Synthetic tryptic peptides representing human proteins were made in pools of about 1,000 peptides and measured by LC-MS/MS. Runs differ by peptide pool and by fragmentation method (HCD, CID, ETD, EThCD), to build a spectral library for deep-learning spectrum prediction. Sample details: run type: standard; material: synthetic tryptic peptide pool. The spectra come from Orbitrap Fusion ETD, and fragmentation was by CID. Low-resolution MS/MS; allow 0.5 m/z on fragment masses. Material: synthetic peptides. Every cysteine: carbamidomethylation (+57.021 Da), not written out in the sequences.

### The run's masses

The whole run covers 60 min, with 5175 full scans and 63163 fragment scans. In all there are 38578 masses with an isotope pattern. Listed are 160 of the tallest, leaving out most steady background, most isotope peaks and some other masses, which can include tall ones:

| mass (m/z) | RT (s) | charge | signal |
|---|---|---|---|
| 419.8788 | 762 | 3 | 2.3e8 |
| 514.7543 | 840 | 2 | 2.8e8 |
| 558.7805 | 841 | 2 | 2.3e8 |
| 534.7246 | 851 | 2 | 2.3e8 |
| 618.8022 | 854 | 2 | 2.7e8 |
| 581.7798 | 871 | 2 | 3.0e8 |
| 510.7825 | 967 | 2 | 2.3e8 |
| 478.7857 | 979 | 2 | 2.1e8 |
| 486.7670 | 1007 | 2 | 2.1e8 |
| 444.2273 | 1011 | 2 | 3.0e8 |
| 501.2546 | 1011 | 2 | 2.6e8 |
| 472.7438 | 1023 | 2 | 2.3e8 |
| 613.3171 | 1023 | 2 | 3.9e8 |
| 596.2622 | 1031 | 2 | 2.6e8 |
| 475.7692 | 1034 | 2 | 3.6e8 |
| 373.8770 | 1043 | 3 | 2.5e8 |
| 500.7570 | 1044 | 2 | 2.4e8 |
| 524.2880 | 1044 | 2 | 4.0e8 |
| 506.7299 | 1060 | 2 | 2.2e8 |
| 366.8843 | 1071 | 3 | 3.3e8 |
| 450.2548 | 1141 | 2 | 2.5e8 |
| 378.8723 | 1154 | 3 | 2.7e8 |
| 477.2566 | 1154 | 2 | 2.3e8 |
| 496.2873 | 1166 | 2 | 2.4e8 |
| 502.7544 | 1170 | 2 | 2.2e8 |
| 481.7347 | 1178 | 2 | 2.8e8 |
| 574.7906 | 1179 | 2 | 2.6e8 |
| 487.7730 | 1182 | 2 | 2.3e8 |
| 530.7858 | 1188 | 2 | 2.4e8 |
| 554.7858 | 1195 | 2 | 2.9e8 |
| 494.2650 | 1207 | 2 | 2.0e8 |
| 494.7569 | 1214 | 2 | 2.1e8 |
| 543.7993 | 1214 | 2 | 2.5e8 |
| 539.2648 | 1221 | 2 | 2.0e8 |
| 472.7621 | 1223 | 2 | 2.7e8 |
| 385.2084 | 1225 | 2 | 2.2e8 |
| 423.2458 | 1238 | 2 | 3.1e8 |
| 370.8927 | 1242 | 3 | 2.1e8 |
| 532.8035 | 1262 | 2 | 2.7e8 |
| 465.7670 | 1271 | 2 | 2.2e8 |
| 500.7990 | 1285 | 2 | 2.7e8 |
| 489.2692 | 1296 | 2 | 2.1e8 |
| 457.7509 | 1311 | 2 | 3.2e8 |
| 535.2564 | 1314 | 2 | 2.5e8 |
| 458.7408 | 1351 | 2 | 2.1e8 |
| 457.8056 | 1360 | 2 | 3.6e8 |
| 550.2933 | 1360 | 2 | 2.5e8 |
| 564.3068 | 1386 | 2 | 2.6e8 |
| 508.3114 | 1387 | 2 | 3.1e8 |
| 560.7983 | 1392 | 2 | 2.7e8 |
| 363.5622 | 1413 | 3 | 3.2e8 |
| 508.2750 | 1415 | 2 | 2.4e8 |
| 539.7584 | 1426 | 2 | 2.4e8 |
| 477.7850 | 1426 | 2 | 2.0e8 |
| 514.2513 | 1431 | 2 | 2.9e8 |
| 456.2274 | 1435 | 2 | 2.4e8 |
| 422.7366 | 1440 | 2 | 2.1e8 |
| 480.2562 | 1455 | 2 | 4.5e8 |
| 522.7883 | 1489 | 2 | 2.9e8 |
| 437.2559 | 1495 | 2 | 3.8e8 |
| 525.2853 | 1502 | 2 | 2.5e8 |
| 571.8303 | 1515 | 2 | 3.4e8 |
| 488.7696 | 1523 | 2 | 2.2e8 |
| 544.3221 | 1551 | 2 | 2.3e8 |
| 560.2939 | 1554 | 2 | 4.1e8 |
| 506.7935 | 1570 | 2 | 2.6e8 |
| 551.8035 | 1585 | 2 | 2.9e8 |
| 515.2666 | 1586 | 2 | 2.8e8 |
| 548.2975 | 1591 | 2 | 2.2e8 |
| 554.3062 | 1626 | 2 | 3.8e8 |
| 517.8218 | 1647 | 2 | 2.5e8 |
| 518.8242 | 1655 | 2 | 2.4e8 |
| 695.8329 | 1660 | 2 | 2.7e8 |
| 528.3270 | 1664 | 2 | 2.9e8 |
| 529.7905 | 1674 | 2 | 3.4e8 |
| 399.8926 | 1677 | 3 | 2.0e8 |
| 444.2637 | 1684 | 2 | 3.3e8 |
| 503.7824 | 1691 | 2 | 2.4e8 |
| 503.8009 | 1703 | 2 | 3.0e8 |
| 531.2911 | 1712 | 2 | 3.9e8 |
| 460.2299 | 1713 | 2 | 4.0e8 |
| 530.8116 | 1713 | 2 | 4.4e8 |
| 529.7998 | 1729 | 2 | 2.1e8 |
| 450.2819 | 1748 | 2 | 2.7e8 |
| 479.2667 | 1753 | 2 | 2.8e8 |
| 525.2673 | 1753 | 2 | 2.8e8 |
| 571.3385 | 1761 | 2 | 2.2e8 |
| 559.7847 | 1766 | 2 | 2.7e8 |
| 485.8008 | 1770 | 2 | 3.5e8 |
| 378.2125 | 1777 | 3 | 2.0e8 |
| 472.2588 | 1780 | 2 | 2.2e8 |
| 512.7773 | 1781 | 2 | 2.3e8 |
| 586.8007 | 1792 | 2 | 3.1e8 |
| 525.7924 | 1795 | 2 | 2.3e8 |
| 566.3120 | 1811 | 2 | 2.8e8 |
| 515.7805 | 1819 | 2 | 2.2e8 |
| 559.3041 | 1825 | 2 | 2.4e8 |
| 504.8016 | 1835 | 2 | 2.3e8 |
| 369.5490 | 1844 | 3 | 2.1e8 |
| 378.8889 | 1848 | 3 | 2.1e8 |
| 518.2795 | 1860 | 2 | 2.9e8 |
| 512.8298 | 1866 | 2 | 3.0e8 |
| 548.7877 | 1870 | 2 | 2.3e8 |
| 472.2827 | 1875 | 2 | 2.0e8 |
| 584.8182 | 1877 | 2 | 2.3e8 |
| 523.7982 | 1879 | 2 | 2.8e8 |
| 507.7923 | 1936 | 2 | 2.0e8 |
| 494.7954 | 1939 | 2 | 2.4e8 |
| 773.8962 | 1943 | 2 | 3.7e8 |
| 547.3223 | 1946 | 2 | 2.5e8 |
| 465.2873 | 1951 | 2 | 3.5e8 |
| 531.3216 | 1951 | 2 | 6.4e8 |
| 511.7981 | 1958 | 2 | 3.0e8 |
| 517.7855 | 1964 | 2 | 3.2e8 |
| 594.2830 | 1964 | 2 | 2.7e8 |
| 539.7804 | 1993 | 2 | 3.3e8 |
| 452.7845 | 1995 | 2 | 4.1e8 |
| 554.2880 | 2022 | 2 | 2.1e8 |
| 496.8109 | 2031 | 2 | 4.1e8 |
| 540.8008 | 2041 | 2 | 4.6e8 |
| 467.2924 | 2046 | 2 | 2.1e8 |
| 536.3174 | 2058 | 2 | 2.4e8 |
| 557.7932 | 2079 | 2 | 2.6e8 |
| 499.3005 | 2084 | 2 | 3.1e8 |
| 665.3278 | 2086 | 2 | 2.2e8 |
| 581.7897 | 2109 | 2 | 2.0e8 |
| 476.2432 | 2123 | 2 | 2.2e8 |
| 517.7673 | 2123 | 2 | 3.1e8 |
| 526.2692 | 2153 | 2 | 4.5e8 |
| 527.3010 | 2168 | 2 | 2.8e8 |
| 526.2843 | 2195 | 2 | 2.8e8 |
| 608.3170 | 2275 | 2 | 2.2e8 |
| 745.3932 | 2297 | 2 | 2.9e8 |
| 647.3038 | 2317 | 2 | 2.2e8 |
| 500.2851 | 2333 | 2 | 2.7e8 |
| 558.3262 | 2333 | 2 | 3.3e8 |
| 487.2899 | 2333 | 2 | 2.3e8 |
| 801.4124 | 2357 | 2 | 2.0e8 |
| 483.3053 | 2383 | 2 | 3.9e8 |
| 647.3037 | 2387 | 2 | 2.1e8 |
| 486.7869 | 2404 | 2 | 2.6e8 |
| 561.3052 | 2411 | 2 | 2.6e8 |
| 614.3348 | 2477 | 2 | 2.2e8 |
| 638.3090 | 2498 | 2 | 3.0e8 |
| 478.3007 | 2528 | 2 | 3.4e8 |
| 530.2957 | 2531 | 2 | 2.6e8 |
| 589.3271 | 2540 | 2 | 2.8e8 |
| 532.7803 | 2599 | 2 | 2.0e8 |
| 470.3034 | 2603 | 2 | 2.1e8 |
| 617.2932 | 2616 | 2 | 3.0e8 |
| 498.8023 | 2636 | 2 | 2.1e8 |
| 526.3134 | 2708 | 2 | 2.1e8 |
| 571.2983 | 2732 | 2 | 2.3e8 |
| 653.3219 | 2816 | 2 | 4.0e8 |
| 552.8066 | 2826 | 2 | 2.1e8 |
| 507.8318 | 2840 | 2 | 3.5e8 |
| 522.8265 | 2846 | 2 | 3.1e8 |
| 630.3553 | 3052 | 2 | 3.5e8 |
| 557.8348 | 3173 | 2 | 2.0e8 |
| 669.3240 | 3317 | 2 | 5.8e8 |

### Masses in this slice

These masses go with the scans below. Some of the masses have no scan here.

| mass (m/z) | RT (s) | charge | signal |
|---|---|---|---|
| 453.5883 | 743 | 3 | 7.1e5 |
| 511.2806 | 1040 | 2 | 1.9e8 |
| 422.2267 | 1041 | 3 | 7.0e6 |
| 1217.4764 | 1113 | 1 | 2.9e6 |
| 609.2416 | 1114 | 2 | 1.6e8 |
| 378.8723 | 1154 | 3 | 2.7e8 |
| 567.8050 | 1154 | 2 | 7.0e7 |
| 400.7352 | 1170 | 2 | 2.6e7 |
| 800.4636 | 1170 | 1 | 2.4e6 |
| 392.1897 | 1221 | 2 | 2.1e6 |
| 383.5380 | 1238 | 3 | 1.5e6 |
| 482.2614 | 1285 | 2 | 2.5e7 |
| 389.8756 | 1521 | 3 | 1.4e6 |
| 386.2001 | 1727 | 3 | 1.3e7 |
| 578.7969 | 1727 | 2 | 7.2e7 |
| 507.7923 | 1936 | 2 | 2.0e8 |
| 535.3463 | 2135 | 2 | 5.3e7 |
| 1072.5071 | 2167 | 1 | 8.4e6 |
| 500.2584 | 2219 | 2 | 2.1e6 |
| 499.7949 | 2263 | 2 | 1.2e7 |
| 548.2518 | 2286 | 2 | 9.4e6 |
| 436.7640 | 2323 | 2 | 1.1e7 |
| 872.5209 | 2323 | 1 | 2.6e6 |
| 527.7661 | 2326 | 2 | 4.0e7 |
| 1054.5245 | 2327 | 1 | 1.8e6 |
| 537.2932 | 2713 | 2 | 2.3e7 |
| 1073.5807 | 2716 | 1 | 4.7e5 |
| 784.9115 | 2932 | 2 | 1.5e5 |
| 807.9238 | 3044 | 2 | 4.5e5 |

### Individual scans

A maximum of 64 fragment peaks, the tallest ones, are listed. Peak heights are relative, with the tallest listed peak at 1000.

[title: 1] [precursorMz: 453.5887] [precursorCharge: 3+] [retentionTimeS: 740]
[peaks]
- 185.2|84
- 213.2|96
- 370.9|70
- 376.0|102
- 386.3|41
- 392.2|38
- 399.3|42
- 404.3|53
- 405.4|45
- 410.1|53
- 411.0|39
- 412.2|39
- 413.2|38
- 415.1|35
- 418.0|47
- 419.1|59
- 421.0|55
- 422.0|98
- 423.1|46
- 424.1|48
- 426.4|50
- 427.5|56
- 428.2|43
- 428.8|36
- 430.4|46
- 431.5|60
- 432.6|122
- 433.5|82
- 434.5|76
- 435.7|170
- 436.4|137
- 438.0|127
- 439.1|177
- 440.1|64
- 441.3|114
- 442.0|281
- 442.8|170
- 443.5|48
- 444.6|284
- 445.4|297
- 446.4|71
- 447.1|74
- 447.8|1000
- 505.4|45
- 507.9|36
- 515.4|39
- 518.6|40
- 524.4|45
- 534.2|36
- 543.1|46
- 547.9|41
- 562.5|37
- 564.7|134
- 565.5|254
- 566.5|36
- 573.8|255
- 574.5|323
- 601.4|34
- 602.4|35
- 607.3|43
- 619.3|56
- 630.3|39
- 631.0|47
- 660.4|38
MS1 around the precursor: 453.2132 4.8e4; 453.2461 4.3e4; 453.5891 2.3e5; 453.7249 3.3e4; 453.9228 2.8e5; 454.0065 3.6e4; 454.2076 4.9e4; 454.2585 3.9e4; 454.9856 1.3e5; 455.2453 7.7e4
Ranked matches: no reliable match

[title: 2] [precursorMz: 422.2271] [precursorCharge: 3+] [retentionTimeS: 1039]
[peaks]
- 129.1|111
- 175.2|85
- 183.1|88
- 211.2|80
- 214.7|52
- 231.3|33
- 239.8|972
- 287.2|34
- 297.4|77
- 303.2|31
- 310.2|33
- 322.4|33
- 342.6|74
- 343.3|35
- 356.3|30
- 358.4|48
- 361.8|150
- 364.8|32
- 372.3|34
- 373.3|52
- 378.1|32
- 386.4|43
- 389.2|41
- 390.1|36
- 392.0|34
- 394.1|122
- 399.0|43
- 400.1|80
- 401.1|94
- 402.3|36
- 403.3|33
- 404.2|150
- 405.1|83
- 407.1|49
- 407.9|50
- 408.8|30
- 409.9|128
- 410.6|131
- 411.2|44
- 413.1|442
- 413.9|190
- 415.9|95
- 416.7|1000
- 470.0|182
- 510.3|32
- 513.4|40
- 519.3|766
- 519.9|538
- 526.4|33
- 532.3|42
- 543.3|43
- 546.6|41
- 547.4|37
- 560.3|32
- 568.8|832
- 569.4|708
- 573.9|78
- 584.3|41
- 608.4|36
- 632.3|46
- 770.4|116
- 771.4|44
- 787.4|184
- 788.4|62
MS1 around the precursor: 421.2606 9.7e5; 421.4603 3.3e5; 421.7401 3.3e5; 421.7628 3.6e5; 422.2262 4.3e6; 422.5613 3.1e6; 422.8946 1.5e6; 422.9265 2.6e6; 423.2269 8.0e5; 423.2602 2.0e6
Ranked matches:
1. KVVSEEDFRR, confident
Annotation: 175.2 = y1+; 239.8 = y3++; 361.8 = y5++; 394.1 = b7++; 470.0 = y7++; 519.3 = y8++; 543.3 = b5+; 568.8 = y9++; 770.4 = b7-NH3+; 771.4 = b7-NH3+ M+1; 787.4 = b7+; 788.4 = b7+ M+1

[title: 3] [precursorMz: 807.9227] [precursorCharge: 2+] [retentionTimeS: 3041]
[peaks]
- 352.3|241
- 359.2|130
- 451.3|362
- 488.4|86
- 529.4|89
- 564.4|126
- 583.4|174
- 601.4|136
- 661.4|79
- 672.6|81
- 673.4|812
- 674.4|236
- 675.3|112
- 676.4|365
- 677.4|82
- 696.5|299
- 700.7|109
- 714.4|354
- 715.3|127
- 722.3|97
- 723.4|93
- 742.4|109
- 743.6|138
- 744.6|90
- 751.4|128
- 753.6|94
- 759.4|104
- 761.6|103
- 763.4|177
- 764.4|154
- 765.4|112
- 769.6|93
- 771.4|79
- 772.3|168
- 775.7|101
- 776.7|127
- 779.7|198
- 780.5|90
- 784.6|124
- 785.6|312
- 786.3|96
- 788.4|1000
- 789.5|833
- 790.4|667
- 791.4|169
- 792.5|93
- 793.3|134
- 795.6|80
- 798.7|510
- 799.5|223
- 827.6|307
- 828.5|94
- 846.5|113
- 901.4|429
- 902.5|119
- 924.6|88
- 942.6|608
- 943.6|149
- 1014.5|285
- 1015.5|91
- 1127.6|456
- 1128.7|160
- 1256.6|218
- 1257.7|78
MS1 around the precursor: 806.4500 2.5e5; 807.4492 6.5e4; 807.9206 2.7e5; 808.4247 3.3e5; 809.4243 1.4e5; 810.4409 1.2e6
Ranked matches:
1. TLCLLILDPGCPSR, confident
Annotation: 359.2 = y3+; 451.3 = y8++; 488.4 = b4+; 564.4 = y10++; 583.4 = b5-H2O+; 601.4 = b5+; 673.4 = y6+; 674.4 = y6+ M+1; 696.5 = b6-H2O+; 714.4 = b6+; 715.3 = b6+ M+1; 771.4 = y7-NH3+; 788.4 = y7+; 798.7 = precursor-H2O++; 827.6 = b7+; 828.5 = b7+ M+1; 901.4 = y8+; 902.5 = y8+ M+1; 924.6 = b8-H2O+; 942.6 = b8+; 943.6 = b8+ M+1; 1014.5 = y9+; 1015.5 = y9+ M+1; 1127.6 = y10+; 1128.7 = y10+ M+1; 1256.6 = b11+; 1257.7 = b11+ M+1

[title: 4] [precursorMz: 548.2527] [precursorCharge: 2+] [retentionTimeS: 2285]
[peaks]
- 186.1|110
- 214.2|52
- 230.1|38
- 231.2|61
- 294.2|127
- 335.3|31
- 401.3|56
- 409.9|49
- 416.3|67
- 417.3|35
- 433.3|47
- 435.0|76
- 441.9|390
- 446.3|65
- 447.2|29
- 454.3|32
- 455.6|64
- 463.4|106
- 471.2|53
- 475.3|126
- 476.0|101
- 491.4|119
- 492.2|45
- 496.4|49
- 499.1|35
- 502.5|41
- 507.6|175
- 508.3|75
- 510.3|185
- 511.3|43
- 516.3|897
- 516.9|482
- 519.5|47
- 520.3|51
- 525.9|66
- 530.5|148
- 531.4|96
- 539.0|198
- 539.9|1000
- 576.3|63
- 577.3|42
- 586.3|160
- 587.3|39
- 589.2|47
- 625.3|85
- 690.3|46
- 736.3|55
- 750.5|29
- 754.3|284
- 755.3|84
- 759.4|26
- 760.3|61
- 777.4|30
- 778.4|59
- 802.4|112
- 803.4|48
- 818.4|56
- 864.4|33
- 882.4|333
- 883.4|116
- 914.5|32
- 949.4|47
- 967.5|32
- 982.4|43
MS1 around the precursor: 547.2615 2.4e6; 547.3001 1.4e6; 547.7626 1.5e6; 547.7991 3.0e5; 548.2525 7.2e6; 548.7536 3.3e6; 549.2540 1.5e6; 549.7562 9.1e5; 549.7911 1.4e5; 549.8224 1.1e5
Ranked matches:
1. NVKEDSEM[Oxidation]K, confident
Annotation: 186.1 = a2+; 214.2 = b2+; 294.2 = y2+; 441.9 = y7++; 454.3 = b4-NH3+; 471.2 = b4+; 475.3 = b8++; 491.4 = y8++; 510.3 = y4+; 511.3 = y4+ M+1; 586.3 = b5+; 587.3 = b5+ M+1; 625.3 = y5+; 736.3 = y6-H2O+; 754.3 = y6+; 755.3 = y6+ M+1; 802.4 = b7+; 803.4 = b7+ M+1; 864.4 = y7-H2O+; 882.4 = y7+; 883.4 = y7+ M+1; 949.4 = b8+

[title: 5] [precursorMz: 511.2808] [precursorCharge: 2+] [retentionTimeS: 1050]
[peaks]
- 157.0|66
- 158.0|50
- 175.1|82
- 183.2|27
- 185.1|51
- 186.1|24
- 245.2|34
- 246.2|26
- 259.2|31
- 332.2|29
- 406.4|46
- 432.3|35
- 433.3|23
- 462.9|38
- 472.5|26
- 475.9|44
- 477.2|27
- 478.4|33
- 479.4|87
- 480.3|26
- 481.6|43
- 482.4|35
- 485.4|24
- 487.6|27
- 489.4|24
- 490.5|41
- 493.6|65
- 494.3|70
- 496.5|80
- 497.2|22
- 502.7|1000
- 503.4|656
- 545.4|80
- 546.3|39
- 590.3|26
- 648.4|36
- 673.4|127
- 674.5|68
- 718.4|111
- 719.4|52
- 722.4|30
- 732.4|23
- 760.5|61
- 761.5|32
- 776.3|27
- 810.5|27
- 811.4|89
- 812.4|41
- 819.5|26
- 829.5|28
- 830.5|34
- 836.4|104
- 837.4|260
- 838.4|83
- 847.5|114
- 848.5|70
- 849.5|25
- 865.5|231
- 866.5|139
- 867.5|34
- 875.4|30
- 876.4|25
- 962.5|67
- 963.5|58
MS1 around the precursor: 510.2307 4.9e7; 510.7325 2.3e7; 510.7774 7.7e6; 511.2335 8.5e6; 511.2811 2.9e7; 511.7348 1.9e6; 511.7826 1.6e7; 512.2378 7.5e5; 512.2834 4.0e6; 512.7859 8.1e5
Ranked matches:
1. RFGALQSSR, confident
Annotation: 175.1 = y1+; 245.2 = y2-NH3+; 332.2 = y3-NH3+; 432.3 = b4+; 502.7 = precursor-H2O++; 545.4 = b5+; 546.3 = b5+ M+1; 590.3 = y5+; 673.4 = b6+; 674.5 = b6+ M+1; 718.4 = y7+; 719.4 = y7+ M+1; 732.4 = a7+; 760.5 = b7+; 761.5 = b7+ M+1; 819.5 = a8+; 829.5 = b8-H2O+; 830.5 = b8-NH3+; 847.5 = b8+; 865.5 = y8+; 866.5 = y8+ M+1

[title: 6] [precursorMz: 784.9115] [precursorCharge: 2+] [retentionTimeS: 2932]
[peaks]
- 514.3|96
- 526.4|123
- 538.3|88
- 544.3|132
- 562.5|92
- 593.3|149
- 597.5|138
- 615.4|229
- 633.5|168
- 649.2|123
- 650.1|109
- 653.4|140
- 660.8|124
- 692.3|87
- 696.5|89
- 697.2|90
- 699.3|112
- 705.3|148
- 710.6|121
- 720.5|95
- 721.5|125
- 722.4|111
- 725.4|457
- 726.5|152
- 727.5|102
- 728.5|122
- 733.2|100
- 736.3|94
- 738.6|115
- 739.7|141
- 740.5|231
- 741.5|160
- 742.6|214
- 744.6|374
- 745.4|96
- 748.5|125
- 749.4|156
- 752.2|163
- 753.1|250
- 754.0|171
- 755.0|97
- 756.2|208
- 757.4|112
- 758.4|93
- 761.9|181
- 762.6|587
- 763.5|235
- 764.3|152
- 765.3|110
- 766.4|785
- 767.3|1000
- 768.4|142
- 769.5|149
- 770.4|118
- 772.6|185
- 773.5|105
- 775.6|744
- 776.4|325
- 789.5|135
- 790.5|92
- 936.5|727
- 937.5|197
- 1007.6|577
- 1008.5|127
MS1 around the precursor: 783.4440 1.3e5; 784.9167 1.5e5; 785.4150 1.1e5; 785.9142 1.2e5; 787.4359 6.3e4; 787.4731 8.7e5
Ranked matches:
1. FTISLAFPVNM[Oxidation]GQK, fairly confident
Annotation: 544.3 = b5-H2O+; 562.5 = b5+; 593.3 = y5+; 615.4 = b6-H2O+; 633.5 = b6+; 692.3 = y6+; 775.6 = precursor-H2O++; 789.5 = y7+; 936.5 = y8+; 937.5 = y8+ M+1; 1007.6 = y9+; 1008.5 = y9+ M+1

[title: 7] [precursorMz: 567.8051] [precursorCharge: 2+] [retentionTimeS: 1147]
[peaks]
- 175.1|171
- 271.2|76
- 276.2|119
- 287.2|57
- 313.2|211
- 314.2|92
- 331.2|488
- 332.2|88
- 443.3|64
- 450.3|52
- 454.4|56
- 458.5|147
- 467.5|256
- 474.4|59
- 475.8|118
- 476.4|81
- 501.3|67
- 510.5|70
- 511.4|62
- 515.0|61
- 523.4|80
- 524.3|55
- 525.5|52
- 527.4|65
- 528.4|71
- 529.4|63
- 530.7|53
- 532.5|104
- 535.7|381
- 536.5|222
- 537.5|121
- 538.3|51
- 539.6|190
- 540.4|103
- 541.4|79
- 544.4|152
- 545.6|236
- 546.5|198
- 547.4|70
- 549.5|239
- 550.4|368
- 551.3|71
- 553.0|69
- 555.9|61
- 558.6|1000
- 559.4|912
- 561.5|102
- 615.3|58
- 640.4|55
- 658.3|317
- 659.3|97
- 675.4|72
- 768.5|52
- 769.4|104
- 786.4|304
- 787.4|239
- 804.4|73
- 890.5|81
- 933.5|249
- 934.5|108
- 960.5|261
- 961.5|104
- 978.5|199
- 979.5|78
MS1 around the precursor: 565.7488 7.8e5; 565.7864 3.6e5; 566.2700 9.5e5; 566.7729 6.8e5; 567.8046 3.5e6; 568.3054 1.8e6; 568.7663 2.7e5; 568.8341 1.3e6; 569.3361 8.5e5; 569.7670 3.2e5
Ranked matches:
1. ALFQNTERR, confident
Annotation: 175.1 = y1+; 313.2 = y2-H2O+; 331.2 = y2+; 475.8 = y7++; 532.5 = y8++; 558.6 = precursor-H2O++; 561.5 = y4+; 658.3 = b6-NH3+ or y5-NH3+; 786.4 = b7-H2O+ or y6-NH3+; 804.4 = b7+; 933.5 = y7-NH3+; 934.5 = y7-NH3+ M+1; 960.5 = b8+; 961.5 = b8+ M+1

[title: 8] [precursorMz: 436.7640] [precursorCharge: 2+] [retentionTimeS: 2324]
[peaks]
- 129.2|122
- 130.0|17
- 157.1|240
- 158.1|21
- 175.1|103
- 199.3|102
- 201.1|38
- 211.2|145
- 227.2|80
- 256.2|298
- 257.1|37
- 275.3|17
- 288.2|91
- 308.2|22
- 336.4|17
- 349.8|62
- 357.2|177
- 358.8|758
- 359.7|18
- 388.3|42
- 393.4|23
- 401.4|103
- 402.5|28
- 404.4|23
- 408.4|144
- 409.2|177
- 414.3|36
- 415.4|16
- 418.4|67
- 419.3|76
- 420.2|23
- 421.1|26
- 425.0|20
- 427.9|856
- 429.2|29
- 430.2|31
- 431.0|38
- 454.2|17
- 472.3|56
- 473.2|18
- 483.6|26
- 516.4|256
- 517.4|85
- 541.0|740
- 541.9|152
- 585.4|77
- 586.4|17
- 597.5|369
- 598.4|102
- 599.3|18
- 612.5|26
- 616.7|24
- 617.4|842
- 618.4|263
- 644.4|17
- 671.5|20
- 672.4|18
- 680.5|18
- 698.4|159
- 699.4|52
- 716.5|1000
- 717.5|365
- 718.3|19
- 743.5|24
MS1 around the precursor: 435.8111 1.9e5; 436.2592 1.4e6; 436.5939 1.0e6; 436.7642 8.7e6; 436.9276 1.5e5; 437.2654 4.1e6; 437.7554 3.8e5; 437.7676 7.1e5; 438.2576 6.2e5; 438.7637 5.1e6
Ranked matches:
1. GVVTDLLR, confident
Annotation: 129.2 = a2+; 157.1 = b2+; 175.1 = y1+; 256.2 = b3+; 288.2 = y2+; 357.2 = b4+; 358.8 = y6++; 401.4 = y3+; 402.5 = y3+ M+1; 408.4 = y7++; 427.9 = precursor-H2O++; 454.2 = b5-H2O+; 472.3 = b5+; 473.2 = b5+ M+1; 516.4 = y4+; 517.4 = y4+ M+1; 585.4 = b6+; 586.4 = b6+ M+1; 617.4 = y5+; 618.4 = y5+ M+1; 698.4 = b7+; 716.5 = y6+; 717.5 = y6+ M+1

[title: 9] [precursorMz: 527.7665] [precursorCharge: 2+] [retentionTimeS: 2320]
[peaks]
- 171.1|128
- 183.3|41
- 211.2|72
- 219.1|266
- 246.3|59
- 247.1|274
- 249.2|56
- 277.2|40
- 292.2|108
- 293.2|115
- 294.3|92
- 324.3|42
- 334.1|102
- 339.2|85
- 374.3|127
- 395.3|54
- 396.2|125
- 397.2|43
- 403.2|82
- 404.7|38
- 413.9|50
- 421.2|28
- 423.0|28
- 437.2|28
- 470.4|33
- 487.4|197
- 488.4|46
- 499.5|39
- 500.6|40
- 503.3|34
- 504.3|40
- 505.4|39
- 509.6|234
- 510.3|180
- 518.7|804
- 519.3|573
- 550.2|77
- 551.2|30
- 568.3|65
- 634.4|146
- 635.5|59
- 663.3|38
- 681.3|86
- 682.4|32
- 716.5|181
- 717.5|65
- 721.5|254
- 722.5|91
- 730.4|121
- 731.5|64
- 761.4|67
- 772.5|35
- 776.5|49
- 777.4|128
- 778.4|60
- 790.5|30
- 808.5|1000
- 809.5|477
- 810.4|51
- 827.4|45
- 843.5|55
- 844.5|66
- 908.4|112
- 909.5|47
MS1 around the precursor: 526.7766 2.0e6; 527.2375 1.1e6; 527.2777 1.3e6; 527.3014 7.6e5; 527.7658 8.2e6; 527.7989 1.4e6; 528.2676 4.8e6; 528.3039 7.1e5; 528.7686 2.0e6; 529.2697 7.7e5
Ranked matches:
1. DMSSFIQVK, confident
Annotation: 219.1 = a2+; 246.3 = y2+; 247.1 = b2+; 334.1 = b3+; 374.3 = y3+; 403.2 = b4-H2O+; 421.2 = b4+; 487.4 = y4+; 488.4 = y4+ M+1; 518.7 = precursor-H2O++; 550.2 = b5-H2O+; 551.2 = b5-H2O+ M+1; 568.3 = b5+; 634.4 = y5+; 635.5 = y5+ M+1; 663.3 = b6-H2O+; 681.3 = b6+; 682.4 = b6+ M+1; 721.5 = y6+; 722.5 = y6+ M+1; 790.5 = y7-H2O+; 808.5 = y7+; 908.4 = b8+; 909.5 = b8+ M+1

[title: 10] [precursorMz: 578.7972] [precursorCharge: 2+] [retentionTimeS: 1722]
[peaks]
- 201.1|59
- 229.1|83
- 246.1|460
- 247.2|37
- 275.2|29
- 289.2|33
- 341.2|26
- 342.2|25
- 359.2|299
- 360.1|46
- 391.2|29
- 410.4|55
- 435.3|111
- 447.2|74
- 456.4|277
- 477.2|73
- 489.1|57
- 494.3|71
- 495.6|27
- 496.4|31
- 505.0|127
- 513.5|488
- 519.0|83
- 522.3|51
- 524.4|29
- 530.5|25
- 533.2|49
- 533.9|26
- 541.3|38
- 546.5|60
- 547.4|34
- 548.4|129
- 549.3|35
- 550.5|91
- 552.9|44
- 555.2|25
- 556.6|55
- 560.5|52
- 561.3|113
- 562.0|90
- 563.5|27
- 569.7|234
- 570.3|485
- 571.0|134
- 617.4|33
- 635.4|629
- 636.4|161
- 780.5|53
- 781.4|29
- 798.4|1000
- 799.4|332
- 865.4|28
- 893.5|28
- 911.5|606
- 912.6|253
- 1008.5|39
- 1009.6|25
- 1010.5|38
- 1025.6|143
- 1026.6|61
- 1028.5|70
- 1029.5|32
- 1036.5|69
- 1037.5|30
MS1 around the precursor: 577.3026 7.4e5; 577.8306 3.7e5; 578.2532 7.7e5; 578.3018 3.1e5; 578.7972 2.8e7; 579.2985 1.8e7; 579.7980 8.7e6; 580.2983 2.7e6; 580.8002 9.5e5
Ranked matches:
1. MNLYSLCKK, confident
Annotation: 229.1 = b2-NH3+; 246.1 = b2+; 275.2 = y2+; 341.2 = b3-H2O+; 359.2 = b3+; 360.1 = b3+ M+1; 435.3 = y3+; 456.4 = y7++; 513.5 = y8++; 522.3 = b4+; 548.4 = y4+; 549.3 = y4+ M+1; 569.7 = precursor-H2O++; 617.4 = y5-H2O+; 635.4 = y5+; 636.4 = y5+ M+1; 780.5 = y6-H2O+; 798.4 = y6+; 799.4 = y6+ M+1; 865.4 = b7-NH3+; 893.5 = y7-H2O+; 911.5 = y7+; 912.6 = y7+ M+1; 1008.5 = y8-NH3+; 1009.6 = y8-NH3+ M+1; 1010.5 = b8+; 1025.6 = y8+; 1026.6 = y8+ M+1

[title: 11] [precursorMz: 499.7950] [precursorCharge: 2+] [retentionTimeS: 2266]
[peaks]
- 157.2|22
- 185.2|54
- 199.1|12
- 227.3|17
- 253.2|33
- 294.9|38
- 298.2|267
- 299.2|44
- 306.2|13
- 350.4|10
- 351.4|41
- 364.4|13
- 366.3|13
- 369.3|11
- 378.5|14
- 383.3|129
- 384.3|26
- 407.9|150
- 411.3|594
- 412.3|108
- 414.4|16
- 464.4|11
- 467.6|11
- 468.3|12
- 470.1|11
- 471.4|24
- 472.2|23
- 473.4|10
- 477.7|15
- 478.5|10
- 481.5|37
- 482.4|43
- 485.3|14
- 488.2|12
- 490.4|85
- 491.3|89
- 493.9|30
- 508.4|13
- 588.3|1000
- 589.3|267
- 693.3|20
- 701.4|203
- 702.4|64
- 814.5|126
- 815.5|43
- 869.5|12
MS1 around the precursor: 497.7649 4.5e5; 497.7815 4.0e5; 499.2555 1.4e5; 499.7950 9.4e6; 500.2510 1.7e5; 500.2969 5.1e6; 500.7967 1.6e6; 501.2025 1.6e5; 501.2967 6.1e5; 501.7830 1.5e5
Ranked matches:
1. ALLLPGQMR, confident
Annotation: 185.2 = b2+; 294.9 = y5++; 298.2 = b3+; 351.4 = y6++; 383.3 = a4+; 407.9 = y7++; 411.3 = b4+; 412.3 = b4+ M+1; 490.4 = b5-H2O+; 491.3 = y4+; 588.3 = y5+; 589.3 = y5+ M+1; 701.4 = y6+; 702.4 = y6+ M+1; 814.5 = y7+; 815.5 = y7+ M+1

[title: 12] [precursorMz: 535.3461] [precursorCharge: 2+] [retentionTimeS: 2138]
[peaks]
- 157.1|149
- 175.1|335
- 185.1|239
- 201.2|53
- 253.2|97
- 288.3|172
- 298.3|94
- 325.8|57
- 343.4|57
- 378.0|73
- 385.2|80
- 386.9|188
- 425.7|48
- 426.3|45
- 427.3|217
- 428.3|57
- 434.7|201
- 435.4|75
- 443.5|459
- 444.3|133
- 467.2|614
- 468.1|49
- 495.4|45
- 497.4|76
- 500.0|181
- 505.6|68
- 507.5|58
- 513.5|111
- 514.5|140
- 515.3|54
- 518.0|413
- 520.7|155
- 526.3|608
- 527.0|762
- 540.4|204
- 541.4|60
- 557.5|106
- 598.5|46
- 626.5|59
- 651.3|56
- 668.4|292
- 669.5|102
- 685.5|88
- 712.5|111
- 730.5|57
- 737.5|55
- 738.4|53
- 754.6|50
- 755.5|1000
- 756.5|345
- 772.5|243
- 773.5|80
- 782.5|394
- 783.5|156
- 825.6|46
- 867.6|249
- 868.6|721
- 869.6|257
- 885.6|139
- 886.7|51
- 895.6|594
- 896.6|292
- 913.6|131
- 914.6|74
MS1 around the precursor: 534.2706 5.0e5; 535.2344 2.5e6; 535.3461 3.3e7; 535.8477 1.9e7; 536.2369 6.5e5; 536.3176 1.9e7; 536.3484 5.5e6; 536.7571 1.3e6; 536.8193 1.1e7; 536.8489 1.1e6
Ranked matches:
1. ALLSQLRIR, confident
Annotation: 157.1 = y1-H2O+ or a2+; 175.1 = y1+; 185.1 = b2+; 288.3 = y2+; 298.3 = b3+; 343.4 = y5++; 385.2 = b4+; 386.9 = y6++; 426.3 = y3-H2O+; 427.3 = y3-NH3+; 428.3 = y3-NH3+ M+1; 443.5 = y7++; 444.3 = y3+; 495.4 = b5-H2O+; 500.0 = y8++; 526.3 = precursor-H2O++; 540.4 = y4-NH3+; 541.4 = y4-NH3+ M+1; 557.5 = y4+; 598.5 = a6+; 626.5 = b6+; 668.4 = y5-NH3+; 669.5 = y5-NH3+ M+1; 685.5 = y5+; 755.5 = y6-NH3+; 756.5 = y6-NH3+ M+1; 772.5 = y6+; 773.5 = y6+ M+1; 782.5 = b7+; 783.5 = b7+ M+1; 867.6 = a8+ or y7-H2O+; 868.6 = y7-NH3+; 869.6 = y7-NH3+ M+1; 885.6 = y7+; 886.7 = y7+ M+1; 895.6 = b8+; 896.6 = b8+ M+1

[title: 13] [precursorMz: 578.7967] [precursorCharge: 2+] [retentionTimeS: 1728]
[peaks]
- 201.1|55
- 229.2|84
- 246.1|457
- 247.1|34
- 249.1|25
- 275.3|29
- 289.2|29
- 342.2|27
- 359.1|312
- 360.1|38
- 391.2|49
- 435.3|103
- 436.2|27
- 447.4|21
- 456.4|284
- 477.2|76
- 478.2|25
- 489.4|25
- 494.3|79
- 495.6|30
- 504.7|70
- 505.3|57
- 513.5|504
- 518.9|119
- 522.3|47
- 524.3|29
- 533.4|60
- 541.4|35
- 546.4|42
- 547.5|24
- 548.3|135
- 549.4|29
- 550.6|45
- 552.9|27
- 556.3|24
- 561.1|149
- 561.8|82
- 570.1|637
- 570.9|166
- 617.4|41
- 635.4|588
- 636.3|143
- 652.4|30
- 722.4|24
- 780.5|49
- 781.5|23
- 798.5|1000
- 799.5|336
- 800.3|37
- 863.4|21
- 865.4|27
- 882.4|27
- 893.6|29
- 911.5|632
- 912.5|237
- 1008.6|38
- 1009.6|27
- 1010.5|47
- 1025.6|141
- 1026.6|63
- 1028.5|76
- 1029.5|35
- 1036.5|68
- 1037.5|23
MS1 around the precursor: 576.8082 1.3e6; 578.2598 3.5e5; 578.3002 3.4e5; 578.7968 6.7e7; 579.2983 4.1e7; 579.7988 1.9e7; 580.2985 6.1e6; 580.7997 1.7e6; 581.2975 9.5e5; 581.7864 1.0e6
The same precursor as scan 10 and at about the same time. Recurring here: that scan's y3+, y4+, y5+, y6+, y7+, y7++, y8+ and y8++.
Ranked matches:
1. MNLYSLCKK, confident
Annotation: 229.2 = b2-NH3+; 246.1 = b2+; 275.3 = y2+; 342.2 = b3-NH3+; 359.1 = b3+; 360.1 = b3+ M+1; 435.3 = y3+; 436.2 = y3+ M+1; 456.4 = y7++; 494.3 = a4+; 513.5 = y8++; 522.3 = b4+; 548.3 = y4+; 549.4 = y4+ M+1; 570.1 = precursor-H2O++; 617.4 = y5-H2O+; 635.4 = y5+; 636.3 = y5+ M+1; 722.4 = b6+; 780.5 = y6-H2O+; 781.5 = y6-H2O+ M+1; 798.5 = y6+; 799.5 = y6+ M+1; 865.4 = b7-NH3+; 882.4 = b7+; 911.5 = y7+; 912.5 = y7+ M+1; 1008.6 = y8-NH3+; 1009.6 = y8-NH3+ M+1; 1010.5 = b8+; 1025.6 = y8+; 1026.6 = y8+ M+1

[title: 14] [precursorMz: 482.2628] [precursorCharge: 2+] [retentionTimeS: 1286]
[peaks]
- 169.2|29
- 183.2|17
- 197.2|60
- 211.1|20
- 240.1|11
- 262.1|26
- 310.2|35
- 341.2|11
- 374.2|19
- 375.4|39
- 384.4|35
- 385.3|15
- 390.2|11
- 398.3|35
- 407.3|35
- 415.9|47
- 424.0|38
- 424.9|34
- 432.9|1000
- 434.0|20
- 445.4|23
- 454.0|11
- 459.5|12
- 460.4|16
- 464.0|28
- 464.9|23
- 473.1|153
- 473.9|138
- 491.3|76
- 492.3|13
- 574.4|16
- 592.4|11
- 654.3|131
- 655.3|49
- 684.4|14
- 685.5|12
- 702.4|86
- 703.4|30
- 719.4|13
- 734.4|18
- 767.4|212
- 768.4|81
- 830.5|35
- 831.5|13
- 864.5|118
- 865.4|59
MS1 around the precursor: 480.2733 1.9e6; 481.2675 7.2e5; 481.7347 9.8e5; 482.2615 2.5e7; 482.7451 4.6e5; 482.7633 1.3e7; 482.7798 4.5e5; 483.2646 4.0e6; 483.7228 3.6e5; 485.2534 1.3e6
Ranked matches:
1. VPLYTQKD, confident
Annotation: 169.2 = a2+; 197.2 = b2+; 262.1 = y2+; 310.2 = b3+; 384.4 = y6++; 390.2 = y3+; 432.9 = y7++; 445.4 = a4+; 491.3 = y4+; 492.3 = y4+ M+1; 574.4 = b5+; 654.3 = y5+; 655.3 = y5+ M+1; 702.4 = b6+; 703.4 = b6+ M+1; 767.4 = y6+; 768.4 = y6+ M+1; 830.5 = b7+; 831.5 = b7+ M+1; 864.5 = y7+; 865.4 = y7+ M+1

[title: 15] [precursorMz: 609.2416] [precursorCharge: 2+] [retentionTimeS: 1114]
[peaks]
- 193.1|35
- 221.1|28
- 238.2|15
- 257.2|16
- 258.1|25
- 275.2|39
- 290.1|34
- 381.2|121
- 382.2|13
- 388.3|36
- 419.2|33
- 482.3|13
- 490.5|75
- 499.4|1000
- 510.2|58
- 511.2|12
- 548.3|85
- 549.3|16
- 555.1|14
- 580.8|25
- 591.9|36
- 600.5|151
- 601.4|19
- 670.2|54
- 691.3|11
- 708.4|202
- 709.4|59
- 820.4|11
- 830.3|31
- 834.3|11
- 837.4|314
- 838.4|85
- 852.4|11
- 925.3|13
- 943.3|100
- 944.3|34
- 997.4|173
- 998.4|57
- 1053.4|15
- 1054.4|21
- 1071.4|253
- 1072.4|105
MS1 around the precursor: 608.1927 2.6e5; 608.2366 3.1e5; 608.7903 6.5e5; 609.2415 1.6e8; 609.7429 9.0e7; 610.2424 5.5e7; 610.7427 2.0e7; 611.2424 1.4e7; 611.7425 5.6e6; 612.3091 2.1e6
Ranked matches:
1. GYCECCLQK, confident
Annotation: 193.1 = a2+; 221.1 = b2+; 257.2 = y2-H2O+; 258.1 = y2-NH3+; 275.2 = y2+; 381.2 = b3+; 382.2 = b3+ M+1; 388.3 = y3+; 419.2 = y6++; 499.4 = y7++; 510.2 = b4+; 511.2 = b4+ M+1; 548.3 = y4+; 549.3 = y4+ M+1; 580.8 = y8++; 600.5 = precursor-H2O++; 670.2 = b5+; 708.4 = y5+; 709.4 = y5+ M+1; 830.3 = b6+; 837.4 = y6+; 838.4 = y6+ M+1; 925.3 = b7-H2O+; 943.3 = b7+; 944.3 = b7+ M+1; 997.4 = y7+; 998.4 = y7+ M+1; 1053.4 = b8-H2O+; 1054.4 = b8-NH3+; 1071.4 = b8+; 1072.4 = b8+ M+1

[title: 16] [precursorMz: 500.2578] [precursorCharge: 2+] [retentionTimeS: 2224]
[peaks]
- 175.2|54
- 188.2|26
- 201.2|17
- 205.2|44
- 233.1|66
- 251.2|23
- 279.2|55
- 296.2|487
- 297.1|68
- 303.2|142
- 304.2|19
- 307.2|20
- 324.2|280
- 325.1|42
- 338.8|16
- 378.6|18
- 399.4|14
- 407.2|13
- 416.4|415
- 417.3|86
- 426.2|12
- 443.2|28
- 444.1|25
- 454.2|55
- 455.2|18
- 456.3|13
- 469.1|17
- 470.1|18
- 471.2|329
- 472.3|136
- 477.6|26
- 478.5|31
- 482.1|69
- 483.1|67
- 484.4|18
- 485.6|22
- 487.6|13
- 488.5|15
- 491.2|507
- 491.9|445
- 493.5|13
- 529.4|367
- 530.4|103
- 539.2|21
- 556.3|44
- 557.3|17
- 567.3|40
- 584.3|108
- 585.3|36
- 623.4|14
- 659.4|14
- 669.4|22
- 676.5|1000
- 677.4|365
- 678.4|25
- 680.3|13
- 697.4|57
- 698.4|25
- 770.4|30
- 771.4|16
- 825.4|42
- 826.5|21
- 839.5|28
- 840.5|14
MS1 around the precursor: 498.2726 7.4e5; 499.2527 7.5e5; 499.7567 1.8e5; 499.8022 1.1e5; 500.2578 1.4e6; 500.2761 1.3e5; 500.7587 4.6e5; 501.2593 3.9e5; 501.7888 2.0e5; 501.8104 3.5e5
Ranked matches:
1. CYFILQR, confident
Annotation: 175.2 = y1+; 296.2 = a2+; 303.2 = y2+; 324.2 = b2+; 416.4 = y3+; 417.3 = y3+ M+1; 443.2 = a3+; 471.2 = b3+; 472.3 = b3+ M+1; 491.2 = precursor-H2O++; 529.4 = y4+; 530.4 = y4+ M+1; 556.3 = a4+; 584.3 = b4+; 585.3 = b4+ M+1; 669.4 = a5+; 676.5 = y5+; 677.4 = y5+ M+1; 697.4 = b5+; 698.4 = b5+ M+1; 825.4 = b6+; 826.5 = b6+ M+1; 839.5 = y6+; 840.5 = y6+ M+1

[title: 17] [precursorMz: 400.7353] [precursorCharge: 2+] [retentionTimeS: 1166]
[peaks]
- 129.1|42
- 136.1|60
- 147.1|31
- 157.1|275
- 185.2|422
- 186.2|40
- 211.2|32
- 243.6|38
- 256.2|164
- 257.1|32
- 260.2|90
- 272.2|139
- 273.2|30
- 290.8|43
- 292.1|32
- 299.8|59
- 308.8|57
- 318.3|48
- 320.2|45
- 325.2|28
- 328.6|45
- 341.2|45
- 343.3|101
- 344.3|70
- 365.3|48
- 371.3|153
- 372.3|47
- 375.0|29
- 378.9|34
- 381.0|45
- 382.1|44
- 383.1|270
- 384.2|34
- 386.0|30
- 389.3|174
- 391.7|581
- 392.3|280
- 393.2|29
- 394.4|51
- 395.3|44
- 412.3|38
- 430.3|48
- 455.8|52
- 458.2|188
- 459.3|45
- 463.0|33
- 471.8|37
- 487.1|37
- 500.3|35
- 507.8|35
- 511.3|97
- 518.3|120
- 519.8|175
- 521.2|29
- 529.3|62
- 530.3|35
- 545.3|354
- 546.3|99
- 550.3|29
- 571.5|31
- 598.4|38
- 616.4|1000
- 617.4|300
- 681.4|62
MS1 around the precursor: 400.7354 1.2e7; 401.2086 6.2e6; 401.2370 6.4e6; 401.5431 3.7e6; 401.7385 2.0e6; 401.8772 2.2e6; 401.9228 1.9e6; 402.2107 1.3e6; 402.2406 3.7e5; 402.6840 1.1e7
Ranked matches:
1. ALASSVPR, confident
Annotation: 157.1 = y1-H2O+ or a2+; 185.2 = b2+; 256.2 = b3+; 272.2 = y2+; 325.2 = b4-H2O+; 343.3 = b4+; 371.3 = y3+; 372.3 = y3+ M+1; 391.7 = precursor-H2O++; 412.3 = b5-H2O+; 430.3 = b5+; 458.2 = y4+; 459.3 = y4+ M+1; 511.3 = b6-H2O+; 529.3 = b6+; 545.3 = y5+; 546.3 = y5+ M+1; 616.4 = y6+; 617.4 = y6+ M+1

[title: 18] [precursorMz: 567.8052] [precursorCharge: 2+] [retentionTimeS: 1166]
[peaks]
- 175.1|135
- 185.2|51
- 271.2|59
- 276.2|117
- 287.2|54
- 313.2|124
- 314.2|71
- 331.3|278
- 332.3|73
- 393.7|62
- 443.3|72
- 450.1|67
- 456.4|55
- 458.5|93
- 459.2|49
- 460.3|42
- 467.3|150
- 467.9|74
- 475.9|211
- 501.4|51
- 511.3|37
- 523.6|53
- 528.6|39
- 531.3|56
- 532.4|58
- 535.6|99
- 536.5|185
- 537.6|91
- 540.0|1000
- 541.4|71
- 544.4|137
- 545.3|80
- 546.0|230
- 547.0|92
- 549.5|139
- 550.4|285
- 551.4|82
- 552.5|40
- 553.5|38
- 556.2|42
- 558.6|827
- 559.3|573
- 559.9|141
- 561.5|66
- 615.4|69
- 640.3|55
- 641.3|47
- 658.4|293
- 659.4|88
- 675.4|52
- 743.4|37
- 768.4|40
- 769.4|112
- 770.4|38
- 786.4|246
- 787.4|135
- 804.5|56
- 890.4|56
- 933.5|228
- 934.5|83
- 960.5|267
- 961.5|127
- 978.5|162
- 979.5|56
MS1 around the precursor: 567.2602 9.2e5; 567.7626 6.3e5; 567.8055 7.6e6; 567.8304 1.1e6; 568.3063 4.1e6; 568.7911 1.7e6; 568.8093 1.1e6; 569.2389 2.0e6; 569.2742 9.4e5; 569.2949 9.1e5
The same precursor as scan 7 and at about the same time. Recurring here: scan 7's b7+, b8+, y1+, y2+, y4+, y7++ and y8++.
Ranked matches:
1. ALFQNTERR, confident
Annotation: 175.1 = y1+; 185.2 = b2+; 313.2 = y2-H2O+; 331.3 = y2+; 475.9 = y7++; 532.4 = y8++; 544.4 = y4-NH3+; 556.2 = b5-H2O+; 558.6 = precursor-H2O++; 561.5 = y4+; 658.4 = b6-NH3+ or y5-NH3+; 786.4 = b7-H2O+ or y6-NH3+; 804.5 = b7+; 933.5 = y7-NH3+; 934.5 = y7-NH3+ M+1; 960.5 = b8+; 961.5 = b8+ M+1

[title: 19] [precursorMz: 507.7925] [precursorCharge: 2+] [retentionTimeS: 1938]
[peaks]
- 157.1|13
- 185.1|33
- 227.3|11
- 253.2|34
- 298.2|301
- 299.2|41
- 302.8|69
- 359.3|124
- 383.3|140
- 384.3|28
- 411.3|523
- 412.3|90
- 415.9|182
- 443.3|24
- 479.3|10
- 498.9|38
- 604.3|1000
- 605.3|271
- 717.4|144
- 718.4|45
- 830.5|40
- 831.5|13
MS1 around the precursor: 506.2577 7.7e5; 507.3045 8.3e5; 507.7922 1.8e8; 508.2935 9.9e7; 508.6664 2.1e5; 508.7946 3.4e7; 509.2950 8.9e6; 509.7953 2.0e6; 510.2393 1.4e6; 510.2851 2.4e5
Against scan 11, the neutral mass is about 16.00 Da heavier. Shared peaks include that scan's b2+, b3+ and b4+. Shifted by that mass, divided by the ion's charge: that scan's y5+ to 604.3, y5++ to 302.8, y6+ to 717.4, y6++ to 359.3, y7+ to 830.5.
Ranked matches:
1. ALLLPGQM[Oxidation]R, leaning
Annotation: 185.1 = b2+; 298.2 = b3+; 302.8 = y5++; 359.3 = y6++; 383.3 = a4+; 411.3 = b4+; 412.3 = b4+ M+1; 415.9 = y7++; 498.9 = precursor-H2O++; 604.3 = y5+; 605.3 = y5+ M+1; 717.4 = y6+; 718.4 = y6+ M+1; 830.5 = y7+; 831.5 = y7+ M+1

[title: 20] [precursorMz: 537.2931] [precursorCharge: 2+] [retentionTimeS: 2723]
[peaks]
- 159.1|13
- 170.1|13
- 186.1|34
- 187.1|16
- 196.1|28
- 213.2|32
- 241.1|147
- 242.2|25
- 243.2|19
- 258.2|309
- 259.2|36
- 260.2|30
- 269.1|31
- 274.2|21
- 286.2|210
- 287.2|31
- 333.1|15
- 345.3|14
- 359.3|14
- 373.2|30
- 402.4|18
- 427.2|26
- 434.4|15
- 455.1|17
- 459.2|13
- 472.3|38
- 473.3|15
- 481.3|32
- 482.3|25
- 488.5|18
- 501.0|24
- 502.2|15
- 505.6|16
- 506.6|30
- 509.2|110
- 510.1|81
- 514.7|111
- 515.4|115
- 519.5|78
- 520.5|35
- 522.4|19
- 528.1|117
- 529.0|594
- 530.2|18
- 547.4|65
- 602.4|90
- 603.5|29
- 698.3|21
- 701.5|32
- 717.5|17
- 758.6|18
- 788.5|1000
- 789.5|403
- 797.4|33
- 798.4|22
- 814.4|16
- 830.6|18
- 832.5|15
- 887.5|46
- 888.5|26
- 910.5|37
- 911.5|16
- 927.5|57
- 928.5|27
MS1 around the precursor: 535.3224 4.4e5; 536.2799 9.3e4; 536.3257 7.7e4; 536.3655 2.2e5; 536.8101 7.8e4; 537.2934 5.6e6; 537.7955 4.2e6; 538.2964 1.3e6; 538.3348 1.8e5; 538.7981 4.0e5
Ranked matches:
1. WVWNEVIK, confident
Annotation: 258.2 = a2+; 260.2 = y2+; 269.1 = b2-NH3+; 286.2 = b2+; 359.3 = y3+; 472.3 = b3+; 473.3 = b3+ M+1; 528.1 = precursor-H2O++; 602.4 = y5+; 603.5 = y5+ M+1; 698.3 = b5-NH3+; 788.5 = y6+; 789.5 = y6+ M+1; 797.4 = b6-NH3+; 798.4 = b6-NH3+ M+1; 814.4 = b6+; 887.5 = y7+; 888.5 = y7+ M+1; 910.5 = b7-NH3+; 911.5 = b7-NH3+ M+1; 927.5 = b7+; 928.5 = b7+ M+1

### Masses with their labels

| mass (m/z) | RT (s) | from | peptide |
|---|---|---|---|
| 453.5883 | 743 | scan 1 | no label |
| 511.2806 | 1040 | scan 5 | RFGALQSSR |
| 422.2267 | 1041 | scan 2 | KVVSEEDFRR |
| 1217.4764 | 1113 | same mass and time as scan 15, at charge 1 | GYCECCLQK |
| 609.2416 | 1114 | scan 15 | GYCECCLQK |
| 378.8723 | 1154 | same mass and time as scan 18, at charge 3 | ALFQNTERR |
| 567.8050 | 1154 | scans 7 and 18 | ALFQNTERR |
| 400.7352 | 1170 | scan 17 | ALASSVPR |
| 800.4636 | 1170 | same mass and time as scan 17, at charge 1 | ALASSVPR |
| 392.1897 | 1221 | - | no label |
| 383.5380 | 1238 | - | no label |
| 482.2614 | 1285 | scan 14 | VPLYTQKD |
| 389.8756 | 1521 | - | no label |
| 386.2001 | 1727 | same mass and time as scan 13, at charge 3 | MNLYSLCKK |
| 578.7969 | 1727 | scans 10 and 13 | MNLYSLCKK |
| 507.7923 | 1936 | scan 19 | ALLLPGQM[Oxidation]R (uncertain) |
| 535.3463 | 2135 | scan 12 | ALLSQLRIR |
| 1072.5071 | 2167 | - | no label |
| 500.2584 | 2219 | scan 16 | CYFILQR |
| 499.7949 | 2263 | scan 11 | ALLLPGQMR |
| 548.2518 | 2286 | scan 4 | NVKEDSEM[Oxidation]K |
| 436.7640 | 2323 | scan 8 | GVVTDLLR |
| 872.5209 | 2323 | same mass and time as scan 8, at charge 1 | GVVTDLLR |
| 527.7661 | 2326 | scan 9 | DMSSFIQVK |
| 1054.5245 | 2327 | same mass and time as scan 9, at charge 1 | DMSSFIQVK |
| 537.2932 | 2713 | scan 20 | WVWNEVIK |
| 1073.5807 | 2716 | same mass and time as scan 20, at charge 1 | WVWNEVIK |
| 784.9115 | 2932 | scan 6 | FTISLAFPVNM[Oxidation]GQK |
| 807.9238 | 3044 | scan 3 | TLCLLILDPGCPSR |